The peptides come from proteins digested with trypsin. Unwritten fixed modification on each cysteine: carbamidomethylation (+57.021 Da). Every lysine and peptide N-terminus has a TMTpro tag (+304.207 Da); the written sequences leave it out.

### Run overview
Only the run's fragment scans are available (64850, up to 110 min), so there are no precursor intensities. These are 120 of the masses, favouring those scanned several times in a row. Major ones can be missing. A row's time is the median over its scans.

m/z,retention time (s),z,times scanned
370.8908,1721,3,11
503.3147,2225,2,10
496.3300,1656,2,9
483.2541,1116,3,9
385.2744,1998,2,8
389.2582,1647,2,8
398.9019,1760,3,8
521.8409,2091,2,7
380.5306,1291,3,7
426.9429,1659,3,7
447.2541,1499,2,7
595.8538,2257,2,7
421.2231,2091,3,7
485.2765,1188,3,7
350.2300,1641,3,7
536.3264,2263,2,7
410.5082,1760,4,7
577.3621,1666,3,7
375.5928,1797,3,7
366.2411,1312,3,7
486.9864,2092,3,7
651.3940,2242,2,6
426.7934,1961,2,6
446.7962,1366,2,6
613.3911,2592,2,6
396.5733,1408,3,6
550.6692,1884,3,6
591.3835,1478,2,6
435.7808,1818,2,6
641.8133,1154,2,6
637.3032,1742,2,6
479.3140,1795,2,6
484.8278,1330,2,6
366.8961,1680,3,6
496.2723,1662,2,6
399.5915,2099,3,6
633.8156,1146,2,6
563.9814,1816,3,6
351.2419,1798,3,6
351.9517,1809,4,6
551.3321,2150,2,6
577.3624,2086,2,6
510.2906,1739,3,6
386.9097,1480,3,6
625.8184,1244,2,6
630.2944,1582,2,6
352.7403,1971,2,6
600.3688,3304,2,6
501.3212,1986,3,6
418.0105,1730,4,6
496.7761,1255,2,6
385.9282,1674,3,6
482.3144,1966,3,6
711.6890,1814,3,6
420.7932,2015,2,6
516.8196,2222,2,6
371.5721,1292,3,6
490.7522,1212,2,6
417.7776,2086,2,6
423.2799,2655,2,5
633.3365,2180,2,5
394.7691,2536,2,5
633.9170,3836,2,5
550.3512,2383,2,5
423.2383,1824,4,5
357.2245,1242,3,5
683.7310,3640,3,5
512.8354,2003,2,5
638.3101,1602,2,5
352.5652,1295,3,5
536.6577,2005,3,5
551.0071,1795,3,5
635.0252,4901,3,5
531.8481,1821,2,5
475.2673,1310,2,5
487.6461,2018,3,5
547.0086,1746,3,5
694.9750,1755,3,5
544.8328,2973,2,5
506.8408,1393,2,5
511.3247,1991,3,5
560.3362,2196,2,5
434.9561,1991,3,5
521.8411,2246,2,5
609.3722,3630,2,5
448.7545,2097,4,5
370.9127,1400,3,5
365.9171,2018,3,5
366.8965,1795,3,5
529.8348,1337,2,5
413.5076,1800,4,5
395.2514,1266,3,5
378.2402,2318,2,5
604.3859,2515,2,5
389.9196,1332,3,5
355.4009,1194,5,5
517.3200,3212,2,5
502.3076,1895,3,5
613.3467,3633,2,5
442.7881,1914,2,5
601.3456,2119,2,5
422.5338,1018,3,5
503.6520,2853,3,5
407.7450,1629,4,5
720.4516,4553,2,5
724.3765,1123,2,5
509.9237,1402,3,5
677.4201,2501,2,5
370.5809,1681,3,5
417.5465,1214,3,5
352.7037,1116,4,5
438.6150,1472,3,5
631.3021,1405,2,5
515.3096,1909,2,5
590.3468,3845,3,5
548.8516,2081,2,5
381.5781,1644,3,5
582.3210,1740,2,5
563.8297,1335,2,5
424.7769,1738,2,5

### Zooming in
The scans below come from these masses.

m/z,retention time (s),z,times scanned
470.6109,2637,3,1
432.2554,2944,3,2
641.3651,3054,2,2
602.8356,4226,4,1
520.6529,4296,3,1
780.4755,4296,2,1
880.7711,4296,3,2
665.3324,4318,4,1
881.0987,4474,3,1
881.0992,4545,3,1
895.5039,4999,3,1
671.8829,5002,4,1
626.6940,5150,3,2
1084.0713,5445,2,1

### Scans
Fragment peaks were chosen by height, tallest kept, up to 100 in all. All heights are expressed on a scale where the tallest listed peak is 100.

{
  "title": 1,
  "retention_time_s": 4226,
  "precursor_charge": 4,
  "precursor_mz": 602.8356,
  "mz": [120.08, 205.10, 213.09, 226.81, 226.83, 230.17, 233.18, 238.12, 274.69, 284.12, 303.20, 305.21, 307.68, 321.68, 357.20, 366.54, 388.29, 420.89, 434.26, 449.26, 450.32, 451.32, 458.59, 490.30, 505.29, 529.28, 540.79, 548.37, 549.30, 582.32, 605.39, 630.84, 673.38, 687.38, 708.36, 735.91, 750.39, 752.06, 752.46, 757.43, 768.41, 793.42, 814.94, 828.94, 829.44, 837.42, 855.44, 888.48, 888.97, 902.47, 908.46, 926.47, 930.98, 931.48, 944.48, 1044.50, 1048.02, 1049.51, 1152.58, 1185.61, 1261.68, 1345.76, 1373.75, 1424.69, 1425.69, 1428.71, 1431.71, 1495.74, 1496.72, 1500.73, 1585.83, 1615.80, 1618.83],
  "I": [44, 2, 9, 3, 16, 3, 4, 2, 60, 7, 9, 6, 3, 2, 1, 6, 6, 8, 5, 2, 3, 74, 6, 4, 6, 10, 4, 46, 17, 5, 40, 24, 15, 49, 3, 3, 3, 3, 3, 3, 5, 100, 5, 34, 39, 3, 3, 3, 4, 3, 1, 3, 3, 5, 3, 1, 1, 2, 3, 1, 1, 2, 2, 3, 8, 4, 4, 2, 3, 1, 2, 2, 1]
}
Best hit: EAHALRDYLPDAFGPK
How sure: very strong
Identified fragments: 793.42: b11 2+ | 451.32: y1 | 274.69: y2 2+ | 687.38: b9 2+ | 548.37: y2 | 120.08: Imm-F | 605.39: y3 | 829.44: b12 2+ isotope | 828.94: b12 2+ | 630.84: b8 2+ | 549.30: b7 2+ | 529.28: b11 3+ | 303.20: y3 2+ | 213.09: int. PD | 420.89: b8 3+ | 284.12: int. PDA | 305.21: cleaved tag | 505.29: b2 | 458.59: b9 3+ | 366.54: b7 3+ | 434.26: b1 | 931.48: b14 2+ isotope | 540.79: b7-NH3 2+ | 902.47: b13 2+ | 752.46: y4 | 930.98: b14 2+ | 735.91: b10 2+ | 1585.83: b11 | 321.68: b3 2+ | 1373.75: b9 | 205.10: int. FG | 1345.76: a9 | 357.20: b4 2+

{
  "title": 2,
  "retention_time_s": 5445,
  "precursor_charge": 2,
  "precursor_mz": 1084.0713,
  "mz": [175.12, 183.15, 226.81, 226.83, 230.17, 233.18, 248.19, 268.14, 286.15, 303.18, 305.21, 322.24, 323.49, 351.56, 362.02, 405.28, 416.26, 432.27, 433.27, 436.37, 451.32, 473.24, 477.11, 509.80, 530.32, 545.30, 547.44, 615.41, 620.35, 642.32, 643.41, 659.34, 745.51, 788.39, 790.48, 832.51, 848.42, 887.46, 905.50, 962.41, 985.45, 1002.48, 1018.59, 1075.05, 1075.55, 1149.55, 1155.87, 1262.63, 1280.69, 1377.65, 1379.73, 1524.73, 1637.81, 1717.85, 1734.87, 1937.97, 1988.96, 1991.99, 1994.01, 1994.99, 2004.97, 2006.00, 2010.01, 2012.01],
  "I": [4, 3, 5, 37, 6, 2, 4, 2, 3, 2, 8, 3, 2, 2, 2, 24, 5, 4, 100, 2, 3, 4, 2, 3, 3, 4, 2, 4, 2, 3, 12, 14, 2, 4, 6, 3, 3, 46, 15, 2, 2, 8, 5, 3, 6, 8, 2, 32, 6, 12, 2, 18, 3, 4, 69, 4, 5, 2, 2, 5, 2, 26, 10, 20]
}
Best hit: QPIFDLFDVENEIQR
How sure: very strong
Identified fragments: 433.27: b1 | 1734.87: y14 | 887.46: y7 | 1262.63: y10 | 405.28: a1 | 1524.73: y12 | 905.50: b5 | 659.34: y5 | 1377.65: y11 | 643.41: b3 | 305.21: cleaved tag | 1002.48: y8 | 1149.55: y9 | 1280.69: b8 | 790.48: b4 | 1075.55: precursor-NH3 2+ | 416.26: y3 | 1018.59: b6 | 615.41: a3 | 1717.85: y14-NH3 | 788.39: y6 | 175.12: y1 | 545.30: y4 | 473.24: int. PIFD | 530.32: b2 | 286.15: y2-NH3 | 1637.81: y13 | 642.32: y5-NH3 | 1075.05: precursor-H2O 2+ | 985.45: y8-NH3 | 303.18: y2

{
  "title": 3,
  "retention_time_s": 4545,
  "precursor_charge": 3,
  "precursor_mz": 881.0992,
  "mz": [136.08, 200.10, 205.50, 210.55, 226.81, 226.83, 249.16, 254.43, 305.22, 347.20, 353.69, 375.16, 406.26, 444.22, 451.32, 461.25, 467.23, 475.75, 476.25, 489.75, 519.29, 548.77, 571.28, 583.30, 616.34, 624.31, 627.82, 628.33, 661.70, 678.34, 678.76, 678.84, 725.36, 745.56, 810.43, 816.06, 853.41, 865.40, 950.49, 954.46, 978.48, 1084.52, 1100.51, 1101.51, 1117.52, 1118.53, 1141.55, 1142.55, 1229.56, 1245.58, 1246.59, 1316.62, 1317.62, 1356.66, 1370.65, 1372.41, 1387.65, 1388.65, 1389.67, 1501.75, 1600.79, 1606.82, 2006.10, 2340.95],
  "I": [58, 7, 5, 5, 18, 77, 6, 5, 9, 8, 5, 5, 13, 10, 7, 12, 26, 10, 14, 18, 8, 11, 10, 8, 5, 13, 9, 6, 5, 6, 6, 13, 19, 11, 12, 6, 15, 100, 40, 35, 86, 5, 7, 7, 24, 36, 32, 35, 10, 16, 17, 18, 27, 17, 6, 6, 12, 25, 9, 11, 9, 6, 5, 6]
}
Best hit: YDAN(-17.03)NIYLAAQYTQTYNATR
How sure: very weak
Runners-up: YDANN(-17.03)IYLAAQYTQTYNATR, very weak
These differ only in where the modification sits.
Identified fragments (first sequence): 865.40: b5 | 978.48: b6 | 136.08: Imm-Y | 950.49: a6 | 954.46: y8 | 1142.55: b7 isotope | 1141.55: b7 | 1317.62: y11 isotope | 1117.52: y9 | 725.36: y6 | 1316.62: y11 | 1246.59: y10 isotope | 1245.58: y10 | 853.41: y7 | 624.31: y5 | 1387.65: y12 | 461.25: y4 | 444.22: y4-NH3 | 305.22: cleaved tag | 347.20: y3 | 583.30: b2 | 200.10: int. AQ

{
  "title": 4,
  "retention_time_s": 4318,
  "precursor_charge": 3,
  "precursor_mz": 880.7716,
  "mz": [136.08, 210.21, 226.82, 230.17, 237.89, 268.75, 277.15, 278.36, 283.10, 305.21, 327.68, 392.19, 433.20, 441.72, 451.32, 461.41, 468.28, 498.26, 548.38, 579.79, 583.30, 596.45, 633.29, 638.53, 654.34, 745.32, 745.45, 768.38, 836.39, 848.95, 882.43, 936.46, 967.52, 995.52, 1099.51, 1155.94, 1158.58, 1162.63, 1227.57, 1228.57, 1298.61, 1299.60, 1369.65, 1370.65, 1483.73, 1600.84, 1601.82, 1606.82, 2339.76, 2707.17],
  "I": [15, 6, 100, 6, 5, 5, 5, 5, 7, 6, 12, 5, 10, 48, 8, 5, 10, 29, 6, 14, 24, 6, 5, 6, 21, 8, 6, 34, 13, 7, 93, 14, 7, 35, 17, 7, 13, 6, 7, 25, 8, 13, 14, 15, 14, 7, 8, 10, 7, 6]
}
Best hit: YDANNIYLAAQYT(-18.01)QTYNATR
How sure: moderate
Runners-up: YDANNIYLAAQYTQTYNAT(-18.01)R, very weak; YDANNIYLAAQYTQT(-18.01)YNATR, very weak
These differ only in where the modification sits.
Identified fragments (first sequence): 882.43: b5 | 995.52: b6 | 768.38: b4 | 583.30: b2 | 654.34: b3 | 1099.51: y9 | 1370.65: y12 isotope | 136.08: Imm-Y | 1369.65: y12 | 936.46: y8 | 1158.58: b7 | 836.39: y7-NH3 | 468.28: b1 | 1298.61: y11 | 1227.57: y10 | 305.21: cleaved tag | 277.15: int. IY

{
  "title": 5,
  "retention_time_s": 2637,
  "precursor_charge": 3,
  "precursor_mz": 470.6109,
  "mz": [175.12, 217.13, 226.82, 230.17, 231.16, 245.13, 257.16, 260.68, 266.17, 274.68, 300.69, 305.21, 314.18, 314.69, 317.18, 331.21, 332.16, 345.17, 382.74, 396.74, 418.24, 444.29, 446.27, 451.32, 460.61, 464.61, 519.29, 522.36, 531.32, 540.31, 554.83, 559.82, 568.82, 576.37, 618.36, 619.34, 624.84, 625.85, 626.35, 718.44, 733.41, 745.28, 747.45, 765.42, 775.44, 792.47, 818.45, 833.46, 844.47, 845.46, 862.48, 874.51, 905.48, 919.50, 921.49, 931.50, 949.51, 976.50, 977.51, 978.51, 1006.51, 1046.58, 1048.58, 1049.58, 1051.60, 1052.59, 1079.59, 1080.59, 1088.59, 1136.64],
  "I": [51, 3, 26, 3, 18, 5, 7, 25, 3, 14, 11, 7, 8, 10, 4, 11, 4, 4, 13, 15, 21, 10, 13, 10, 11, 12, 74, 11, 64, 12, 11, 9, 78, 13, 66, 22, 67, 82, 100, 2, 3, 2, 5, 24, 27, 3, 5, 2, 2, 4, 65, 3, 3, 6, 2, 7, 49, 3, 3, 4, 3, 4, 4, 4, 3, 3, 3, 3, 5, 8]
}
Best hit: RSPFVTSGVR
How sure: very strong
Identified fragments: 568.82: b8 2+ | 519.29: y5 | 618.36: y6 | 862.48: y8 | 531.32: b2-NH3 | 175.12: y1 | 949.51: y9 | 775.44: b4-NH3 | 765.42: y7 | 418.24: y4 | 231.16: b1 2+ | 396.74: b4 2+ | 274.68: b2 2+ | 446.27: b5 2+ | 464.61: precursor-H2O 3+ | 540.31: b7 2+ | 331.21: y3 | 314.69: b3-NH3 2+ | 559.82: b8-H2O 2+ | 1136.64: b8 | 314.18: y3-NH3 | 931.50: y9-H2O | 257.16: y2-NH3 | 305.21: cleaved tag | 245.13: int. PF | 845.46: y8-NH3 | 345.17: int. VTSG | 332.16: int. SPF | 217.13: int. PF-CO | 792.47: b4 | 874.51: b5-NH3 | 266.17: b2-NH3 2+ | 844.47: y8-H2O

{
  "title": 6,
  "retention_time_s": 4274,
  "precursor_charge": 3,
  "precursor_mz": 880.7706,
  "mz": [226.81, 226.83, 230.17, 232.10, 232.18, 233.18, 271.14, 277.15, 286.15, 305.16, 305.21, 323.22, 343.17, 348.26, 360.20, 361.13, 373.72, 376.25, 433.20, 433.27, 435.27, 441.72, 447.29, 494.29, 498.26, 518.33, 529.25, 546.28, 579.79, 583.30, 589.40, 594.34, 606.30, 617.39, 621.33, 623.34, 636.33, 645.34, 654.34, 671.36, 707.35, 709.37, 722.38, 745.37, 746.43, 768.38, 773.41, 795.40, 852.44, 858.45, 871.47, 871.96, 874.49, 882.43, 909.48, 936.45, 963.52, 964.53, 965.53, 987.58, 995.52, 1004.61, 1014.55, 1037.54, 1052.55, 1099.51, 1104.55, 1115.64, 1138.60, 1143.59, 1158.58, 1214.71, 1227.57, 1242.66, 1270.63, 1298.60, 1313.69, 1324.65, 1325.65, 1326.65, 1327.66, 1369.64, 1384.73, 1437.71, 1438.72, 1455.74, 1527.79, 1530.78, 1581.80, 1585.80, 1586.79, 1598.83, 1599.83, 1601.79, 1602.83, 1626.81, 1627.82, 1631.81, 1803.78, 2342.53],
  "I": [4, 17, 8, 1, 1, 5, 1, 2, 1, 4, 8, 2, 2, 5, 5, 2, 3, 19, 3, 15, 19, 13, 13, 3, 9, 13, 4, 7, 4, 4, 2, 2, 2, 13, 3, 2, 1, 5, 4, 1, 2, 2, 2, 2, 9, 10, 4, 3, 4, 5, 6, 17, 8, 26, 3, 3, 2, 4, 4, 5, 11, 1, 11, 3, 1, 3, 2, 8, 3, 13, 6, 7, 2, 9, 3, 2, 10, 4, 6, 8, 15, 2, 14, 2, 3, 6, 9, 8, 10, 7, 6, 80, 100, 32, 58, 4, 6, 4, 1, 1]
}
Best hit: YDANNIYLAAQYTQTYNAT(-18.01)R
How sure: very weak
Identified fragments: 882.43: b5 | 995.52: b6 | 768.38: b4 | 1326.65: b9-NH3 isotope | 305.21: cleaved tag | 1325.65: b9-NH3 | 1158.58: b7 | 583.30: b2 | 654.34: b3 | 1099.51: y9 | 936.45: y8 | 1369.64: y12 | 1298.60: y11 | 1227.57: y10 | 707.35: y6 | 606.30: y5 | 636.33: b3-H2O

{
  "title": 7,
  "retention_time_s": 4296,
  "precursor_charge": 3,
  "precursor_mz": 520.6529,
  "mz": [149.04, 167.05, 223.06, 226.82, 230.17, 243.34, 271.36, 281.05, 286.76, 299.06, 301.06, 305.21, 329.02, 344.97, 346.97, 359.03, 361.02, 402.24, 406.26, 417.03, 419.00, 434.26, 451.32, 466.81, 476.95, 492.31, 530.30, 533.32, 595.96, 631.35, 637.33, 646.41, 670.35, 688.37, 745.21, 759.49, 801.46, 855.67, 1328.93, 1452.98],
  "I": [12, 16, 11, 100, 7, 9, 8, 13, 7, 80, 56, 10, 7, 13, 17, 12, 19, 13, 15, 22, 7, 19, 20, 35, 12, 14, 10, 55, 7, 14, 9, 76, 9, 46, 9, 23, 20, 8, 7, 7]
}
Best hit: EVLIIGTQGGIR
How sure: very strong
Identified fragments: 646.41: b3 | 533.32: b2 | 688.37: y7 | 759.49: b4 | 801.46: y8 | 434.26: b1 | 406.26: a1 | 631.35: y6 | 402.24: y4 | 305.21: cleaved tag | 530.30: y5 | 670.35: y7-H2O

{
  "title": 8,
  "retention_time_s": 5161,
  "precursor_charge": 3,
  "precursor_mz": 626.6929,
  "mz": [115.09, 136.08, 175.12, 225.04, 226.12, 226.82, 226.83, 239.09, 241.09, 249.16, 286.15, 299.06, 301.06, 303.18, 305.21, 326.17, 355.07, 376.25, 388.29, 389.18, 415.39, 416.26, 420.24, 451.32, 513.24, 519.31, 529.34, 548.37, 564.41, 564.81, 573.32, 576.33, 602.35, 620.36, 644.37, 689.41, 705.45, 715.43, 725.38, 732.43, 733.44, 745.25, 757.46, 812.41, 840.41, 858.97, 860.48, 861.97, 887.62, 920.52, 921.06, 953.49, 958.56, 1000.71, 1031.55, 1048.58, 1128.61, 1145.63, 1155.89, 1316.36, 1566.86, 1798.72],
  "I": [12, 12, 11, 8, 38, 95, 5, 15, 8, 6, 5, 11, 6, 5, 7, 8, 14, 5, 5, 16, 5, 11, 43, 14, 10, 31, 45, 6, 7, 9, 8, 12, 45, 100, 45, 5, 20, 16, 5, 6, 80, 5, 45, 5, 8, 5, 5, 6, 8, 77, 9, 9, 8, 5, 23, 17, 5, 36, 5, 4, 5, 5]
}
Best hit: DVTLPQYIDLLQR
How sure: very strong
Identified fragments: 620.36: b3 | 733.44: b4 | 920.52: y7 | 757.46: y6 | 529.34: y4 | 602.35: b3-H2O | 644.37: y5 | 420.24: b1 | 226.12: int. PQ | 1145.63: y9 | 519.31: b2 | 1031.55: y8-NH3 | 705.45: a4 | 1048.58: y8 | 715.43: b4-H2O | 389.18: int. PQY | 136.08: Imm-Y | 416.26: y3 | 175.12: y1 | 564.81: y9-NH3 2+ | 573.32: y9 2+ | 958.56: b6 | 305.21: cleaved tag | 286.15: y2-NH3 | 303.18: y2 | 1128.61: y9-NH3

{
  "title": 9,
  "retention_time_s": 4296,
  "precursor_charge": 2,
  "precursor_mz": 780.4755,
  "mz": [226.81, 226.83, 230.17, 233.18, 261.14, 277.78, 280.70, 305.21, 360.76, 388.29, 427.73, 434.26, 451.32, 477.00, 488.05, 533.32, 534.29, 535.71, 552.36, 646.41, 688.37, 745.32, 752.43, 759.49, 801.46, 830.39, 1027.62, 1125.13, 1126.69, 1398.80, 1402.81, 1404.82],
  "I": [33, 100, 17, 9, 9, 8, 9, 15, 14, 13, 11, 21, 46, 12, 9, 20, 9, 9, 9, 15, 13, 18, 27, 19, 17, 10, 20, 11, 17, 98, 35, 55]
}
Same neutral mass as scan 7, in a different charge state and at about the same time. The peaks in common include that scan's b1, b2, b3, b4, y7 and y8.
Best hit: EVLIIGTQGGIR
How sure: strong
Identified fragments: 434.26: b1 | 1027.62: y10 | 533.32: b2 | 759.49: b4 | 801.46: y8 | 1126.69: y11 | 646.41: b3 | 305.21: cleaved tag | 688.37: y7

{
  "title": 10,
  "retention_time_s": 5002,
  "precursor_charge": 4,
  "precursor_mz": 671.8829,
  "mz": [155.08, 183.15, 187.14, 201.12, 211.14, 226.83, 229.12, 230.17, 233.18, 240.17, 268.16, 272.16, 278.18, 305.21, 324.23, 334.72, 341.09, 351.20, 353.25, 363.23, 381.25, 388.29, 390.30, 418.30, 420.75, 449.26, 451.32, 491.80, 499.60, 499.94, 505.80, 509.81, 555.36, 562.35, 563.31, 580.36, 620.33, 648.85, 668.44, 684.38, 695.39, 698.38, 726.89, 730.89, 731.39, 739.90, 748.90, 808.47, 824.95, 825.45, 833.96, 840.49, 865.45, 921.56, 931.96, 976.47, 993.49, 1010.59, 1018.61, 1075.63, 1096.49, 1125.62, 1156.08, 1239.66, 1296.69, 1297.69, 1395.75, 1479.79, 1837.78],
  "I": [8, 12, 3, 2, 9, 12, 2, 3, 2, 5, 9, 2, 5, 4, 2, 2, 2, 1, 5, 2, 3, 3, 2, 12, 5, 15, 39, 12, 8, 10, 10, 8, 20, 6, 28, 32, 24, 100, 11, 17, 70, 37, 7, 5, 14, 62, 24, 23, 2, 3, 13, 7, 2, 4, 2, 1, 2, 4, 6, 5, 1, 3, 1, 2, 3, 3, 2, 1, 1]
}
Best hit: LHIGDGLDNGVTIGPLIDEK
How sure: very strong
Identified fragments: 648.85: b10 2+ | 695.39: y3 | 739.90: b12-H2O 2+ | 451.32: y1 | 698.38: b11 2+ | 580.36: y2 | 563.31: b8 2+ | 748.90: b12 2+ | 620.33: b9 2+ | 808.47: y4 | 555.36: b2 | 449.26: b6 2+ | 833.96: b14 2+ | 418.30: b1 | 183.15: int. PL-CO | 668.44: b3 | 505.80: b7 2+ | 268.16: int. IGP | 211.14: int. PL | 155.08: int. GP | 509.81: y6 2+ | 840.49: b5 | 562.35: y2-H2O | 1018.61: y6 | 1075.63: y7 | 420.75: b5 2+ | 278.18: b2 2+ | 921.56: y5 | 305.21: cleaved tag | 1010.59: b7 | 1125.62: b8 | 825.45: b14-NH3 2+ | 381.25: int. IGPL | 1297.69: b10 isotope | 1296.69: b10 | 824.95: b14-H2O 2+ | 272.16: int. TIG | 334.72: b3 2+ | 201.12: int. VT | 363.23: b4 2+ | 229.12: int. LD | 1239.66: b9 | 324.23: int. PLI | 1395.75: b11 | 390.30: a1

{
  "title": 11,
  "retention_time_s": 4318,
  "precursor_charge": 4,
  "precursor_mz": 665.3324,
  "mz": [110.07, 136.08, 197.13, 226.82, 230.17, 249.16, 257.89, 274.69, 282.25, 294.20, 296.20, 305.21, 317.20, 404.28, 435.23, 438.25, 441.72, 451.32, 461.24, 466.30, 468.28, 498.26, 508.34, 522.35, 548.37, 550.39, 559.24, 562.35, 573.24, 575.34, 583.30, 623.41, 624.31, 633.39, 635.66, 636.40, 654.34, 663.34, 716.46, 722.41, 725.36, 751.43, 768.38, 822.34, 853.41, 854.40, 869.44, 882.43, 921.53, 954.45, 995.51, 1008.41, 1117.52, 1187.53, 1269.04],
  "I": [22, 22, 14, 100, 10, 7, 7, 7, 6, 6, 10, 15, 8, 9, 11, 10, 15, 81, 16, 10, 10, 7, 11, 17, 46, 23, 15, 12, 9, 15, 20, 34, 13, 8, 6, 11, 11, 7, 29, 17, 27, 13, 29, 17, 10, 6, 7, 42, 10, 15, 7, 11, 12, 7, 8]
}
Best hit: YDANNIYLAAQYTQTYNATR
How sure: very strong
Identified fragments: 882.43: b5 | 768.38: b4 | 725.36: y6 | 136.08: Imm-Y | 583.30: b2 | 461.24: y4 | 305.21: cleaved tag | 954.45: y8 | 624.31: y5 | 1117.52: y9 | 654.34: b3 | 468.28: b1 | 853.41: y7 | 995.51: b6

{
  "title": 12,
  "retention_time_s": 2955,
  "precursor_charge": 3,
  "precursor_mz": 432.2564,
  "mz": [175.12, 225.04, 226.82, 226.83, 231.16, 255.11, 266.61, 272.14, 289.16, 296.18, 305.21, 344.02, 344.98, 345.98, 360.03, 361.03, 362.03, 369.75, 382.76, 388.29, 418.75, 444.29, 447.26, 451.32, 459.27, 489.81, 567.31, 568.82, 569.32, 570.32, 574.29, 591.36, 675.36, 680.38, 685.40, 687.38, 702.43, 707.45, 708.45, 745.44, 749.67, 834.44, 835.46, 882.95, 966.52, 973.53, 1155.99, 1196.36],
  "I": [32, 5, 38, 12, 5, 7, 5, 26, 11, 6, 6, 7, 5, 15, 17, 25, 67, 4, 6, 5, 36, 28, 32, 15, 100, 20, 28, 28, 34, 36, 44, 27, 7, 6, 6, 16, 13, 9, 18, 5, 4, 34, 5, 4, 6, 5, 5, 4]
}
Best hit: RFIDGINR
How sure: moderate
Runners-up: RFIDGLNR, very weak
These differ only by I and L, which have the same mass.
Identified fragments (first sequence): 459.27: y4 | 574.29: y5 | 418.75: b4 2+ | 834.44: y7 | 447.26: b5 2+ | 175.12: y1 | 591.36: b2-NH3 | 272.14: y2-NH3 | 687.38: y6 | 289.16: y2 | 296.18: b2-NH3 2+ | 305.21: cleaved tag | 231.16: b1 2+

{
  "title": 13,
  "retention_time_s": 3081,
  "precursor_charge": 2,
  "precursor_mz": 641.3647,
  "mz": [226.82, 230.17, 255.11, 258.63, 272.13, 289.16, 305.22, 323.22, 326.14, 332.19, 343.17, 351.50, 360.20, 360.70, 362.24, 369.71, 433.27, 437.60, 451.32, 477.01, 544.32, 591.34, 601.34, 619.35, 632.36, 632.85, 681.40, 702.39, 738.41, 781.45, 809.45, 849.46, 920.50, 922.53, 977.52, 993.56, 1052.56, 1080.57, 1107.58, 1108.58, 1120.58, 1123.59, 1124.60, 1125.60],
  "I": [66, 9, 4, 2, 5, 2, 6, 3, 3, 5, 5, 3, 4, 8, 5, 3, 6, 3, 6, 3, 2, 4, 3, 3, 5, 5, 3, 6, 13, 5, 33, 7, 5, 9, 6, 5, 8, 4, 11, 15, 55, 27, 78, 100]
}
Best hit: GAFTGAIANR
How sure: very strong
Identified fragments: 809.45: b6 | 738.41: b5 | 922.53: b7 | 849.46: y8 | 305.22: cleaved tag | 702.39: y7 | 433.27: b2 | 993.56: b8 | 632.36: precursor-H2O 2+ | 362.24: b1 | 781.45: a6 | 920.50: y9 | 272.13: y2-NH3 | 632.85: precursor-NH3 2+ | 343.17: y3-NH3 | 360.20: y3 | 681.40: b4 | 601.34: y6 | 544.32: y5 | 289.16: y2

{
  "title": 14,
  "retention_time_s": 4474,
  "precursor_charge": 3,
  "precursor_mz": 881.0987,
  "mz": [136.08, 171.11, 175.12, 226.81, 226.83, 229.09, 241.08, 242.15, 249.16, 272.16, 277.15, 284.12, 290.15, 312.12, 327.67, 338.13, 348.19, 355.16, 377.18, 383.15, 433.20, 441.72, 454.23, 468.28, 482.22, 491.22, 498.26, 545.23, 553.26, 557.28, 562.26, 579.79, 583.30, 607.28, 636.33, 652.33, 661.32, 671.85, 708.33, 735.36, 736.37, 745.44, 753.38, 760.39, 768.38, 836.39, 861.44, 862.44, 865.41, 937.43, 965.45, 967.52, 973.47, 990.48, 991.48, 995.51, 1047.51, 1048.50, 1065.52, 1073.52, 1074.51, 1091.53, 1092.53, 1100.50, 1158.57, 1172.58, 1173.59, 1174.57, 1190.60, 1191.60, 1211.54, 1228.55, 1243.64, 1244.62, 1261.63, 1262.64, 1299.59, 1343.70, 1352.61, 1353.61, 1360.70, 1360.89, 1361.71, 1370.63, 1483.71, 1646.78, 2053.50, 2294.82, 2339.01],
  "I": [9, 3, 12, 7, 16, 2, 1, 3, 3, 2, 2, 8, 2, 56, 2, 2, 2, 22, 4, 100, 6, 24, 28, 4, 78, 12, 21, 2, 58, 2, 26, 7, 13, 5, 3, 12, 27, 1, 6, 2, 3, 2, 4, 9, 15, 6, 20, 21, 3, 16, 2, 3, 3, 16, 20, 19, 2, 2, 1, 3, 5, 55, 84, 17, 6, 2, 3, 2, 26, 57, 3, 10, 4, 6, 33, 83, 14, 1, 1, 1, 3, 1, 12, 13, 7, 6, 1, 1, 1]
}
Relative to scan 11, this peptide measures about 17.03 Da lighter. Recurring here: that scan's b1, b2, b4 and b6. Moved by the same mass: scan 11's y5 to 607.28, y6 to 708.33, y7 to 836.39, y8 to 937.43, y9 to 1100.50.
Best hit: YDANNIYLAAQYTQTYN(-17.03)ATR
How sure: moderate
Identified fragments: 995.51: b6 | 1100.50: y9 | 937.43: y8 | 768.38: b4 | 1299.59: y11 | 583.30: b2 | 1370.63: y12 | 175.12: y1 | 1228.55: y10 | 136.08: Imm-Y | 1483.71: y13 | 836.39: y7 | 1646.78: y14 | 1158.57: b7 | 708.33: y6 | 607.28: y5 | 468.28: b1 | 967.52: a6 | 1211.54: y10-NH3 | 636.33: b3-H2O | 1353.61: y12-NH3 | 1352.61: y12-H2O

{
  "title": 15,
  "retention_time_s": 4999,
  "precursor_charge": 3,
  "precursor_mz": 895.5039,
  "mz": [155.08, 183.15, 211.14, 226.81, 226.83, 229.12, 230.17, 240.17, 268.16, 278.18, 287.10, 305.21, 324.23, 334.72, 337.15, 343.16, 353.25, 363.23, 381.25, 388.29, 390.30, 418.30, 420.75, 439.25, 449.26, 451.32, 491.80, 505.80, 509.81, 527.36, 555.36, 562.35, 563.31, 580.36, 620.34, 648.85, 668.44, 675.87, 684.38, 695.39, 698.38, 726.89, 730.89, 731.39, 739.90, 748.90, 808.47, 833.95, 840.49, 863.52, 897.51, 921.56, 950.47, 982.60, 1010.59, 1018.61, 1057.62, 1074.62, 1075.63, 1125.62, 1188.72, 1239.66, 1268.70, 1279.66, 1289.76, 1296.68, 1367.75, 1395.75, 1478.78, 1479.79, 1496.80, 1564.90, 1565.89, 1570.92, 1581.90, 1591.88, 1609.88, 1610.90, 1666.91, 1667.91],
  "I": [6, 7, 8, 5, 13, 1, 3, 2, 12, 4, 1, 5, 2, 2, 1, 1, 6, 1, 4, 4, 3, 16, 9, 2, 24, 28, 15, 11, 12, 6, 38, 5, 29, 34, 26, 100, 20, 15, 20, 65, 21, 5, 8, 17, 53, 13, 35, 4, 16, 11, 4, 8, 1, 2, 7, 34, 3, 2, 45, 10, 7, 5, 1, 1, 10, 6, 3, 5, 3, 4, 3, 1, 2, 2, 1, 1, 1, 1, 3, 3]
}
The same neutral mass as scan 10, in a different charge state and at about the same time. The peaks in common include that scan's y1, y2, y3, y4, y5, y6, y6 2+ and y7.
Best hit: LHIGDGLDNGVTIGPLIDEK
How sure: very strong
Identified fragments: 648.85: b10 2+ | 695.39: y3 | 739.90: b12-H2O 2+ | 1075.63: y7 | 555.36: b2 | 808.47: y4 | 1018.61: y6 | 580.36: y2 | 563.31: b8 2+ | 451.32: y1 | 620.34: b9 2+ | 449.26: b6 2+ | 698.38: b11 2+ | 668.44: b3 | 840.49: b5 | 418.30: b1 | 748.90: b12 2+ | 268.16: int. IGP | 509.81: y6 2+ | 505.80: b7 2+ | 1289.76: y9 | 1125.62: b8 | 420.75: b5 2+ | 211.14: int. PL | 921.56: y5 | 1010.59: b7 | 1188.72: y8 | 183.15: int. PL-CO | 155.08: int. GP | 1296.68: b10 | 527.36: a2 | 562.35: y2-H2O | 1239.66: b9 | 1395.75: b11 | 305.21: cleaved tag | 897.51: b6 | 833.95: b14 2+ | 278.18: b2 2+ | 381.25: int. IGPL | 1367.75: a11 | 390.30: a1 | 1667.91: b14 isotope | 1496.80: b12 | 1057.62: y7-H2O | 1666.91: b14 | 439.25: int. PLID | 982.60: a7 | 334.72: b3 2+ | 324.23: int. PLI | 363.23: b4 2+ | 343.16: int. LDN | 229.12: int. LD | 287.10: int. DNG | 1279.66: b10-NH3 | 1591.88: b13-H2O | 1609.88: b13

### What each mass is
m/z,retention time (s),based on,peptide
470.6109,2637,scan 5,RSPFVTSGVR
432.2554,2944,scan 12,RFIDGINR (I or L uncertain)
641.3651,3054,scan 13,GAFTGAIANR
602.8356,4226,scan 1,EAHALRDYLPDAFGPK
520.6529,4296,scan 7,EVLIIGTQGGIR
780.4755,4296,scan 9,EVLIIGTQGGIR
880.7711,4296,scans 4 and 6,YDANNIYLAAQYT(-18.01)QTYNATR (site uncertain)
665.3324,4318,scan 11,YDANNIYLAAQYTQTYNATR
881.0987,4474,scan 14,YDANNIYLAAQYTQTYN(-17.03)ATR (uncertain)
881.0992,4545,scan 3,YDAN(-17.03)NIYLAAQYTQTYNATR (only a guess)
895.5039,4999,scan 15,LHIGDGLDNGVTIGPLIDEK
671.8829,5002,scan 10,LHIGDGLDNGVTIGPLIDEK
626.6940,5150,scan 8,DVTLPQYIDLLQR
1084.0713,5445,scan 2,QPIFDLFDVENEIQR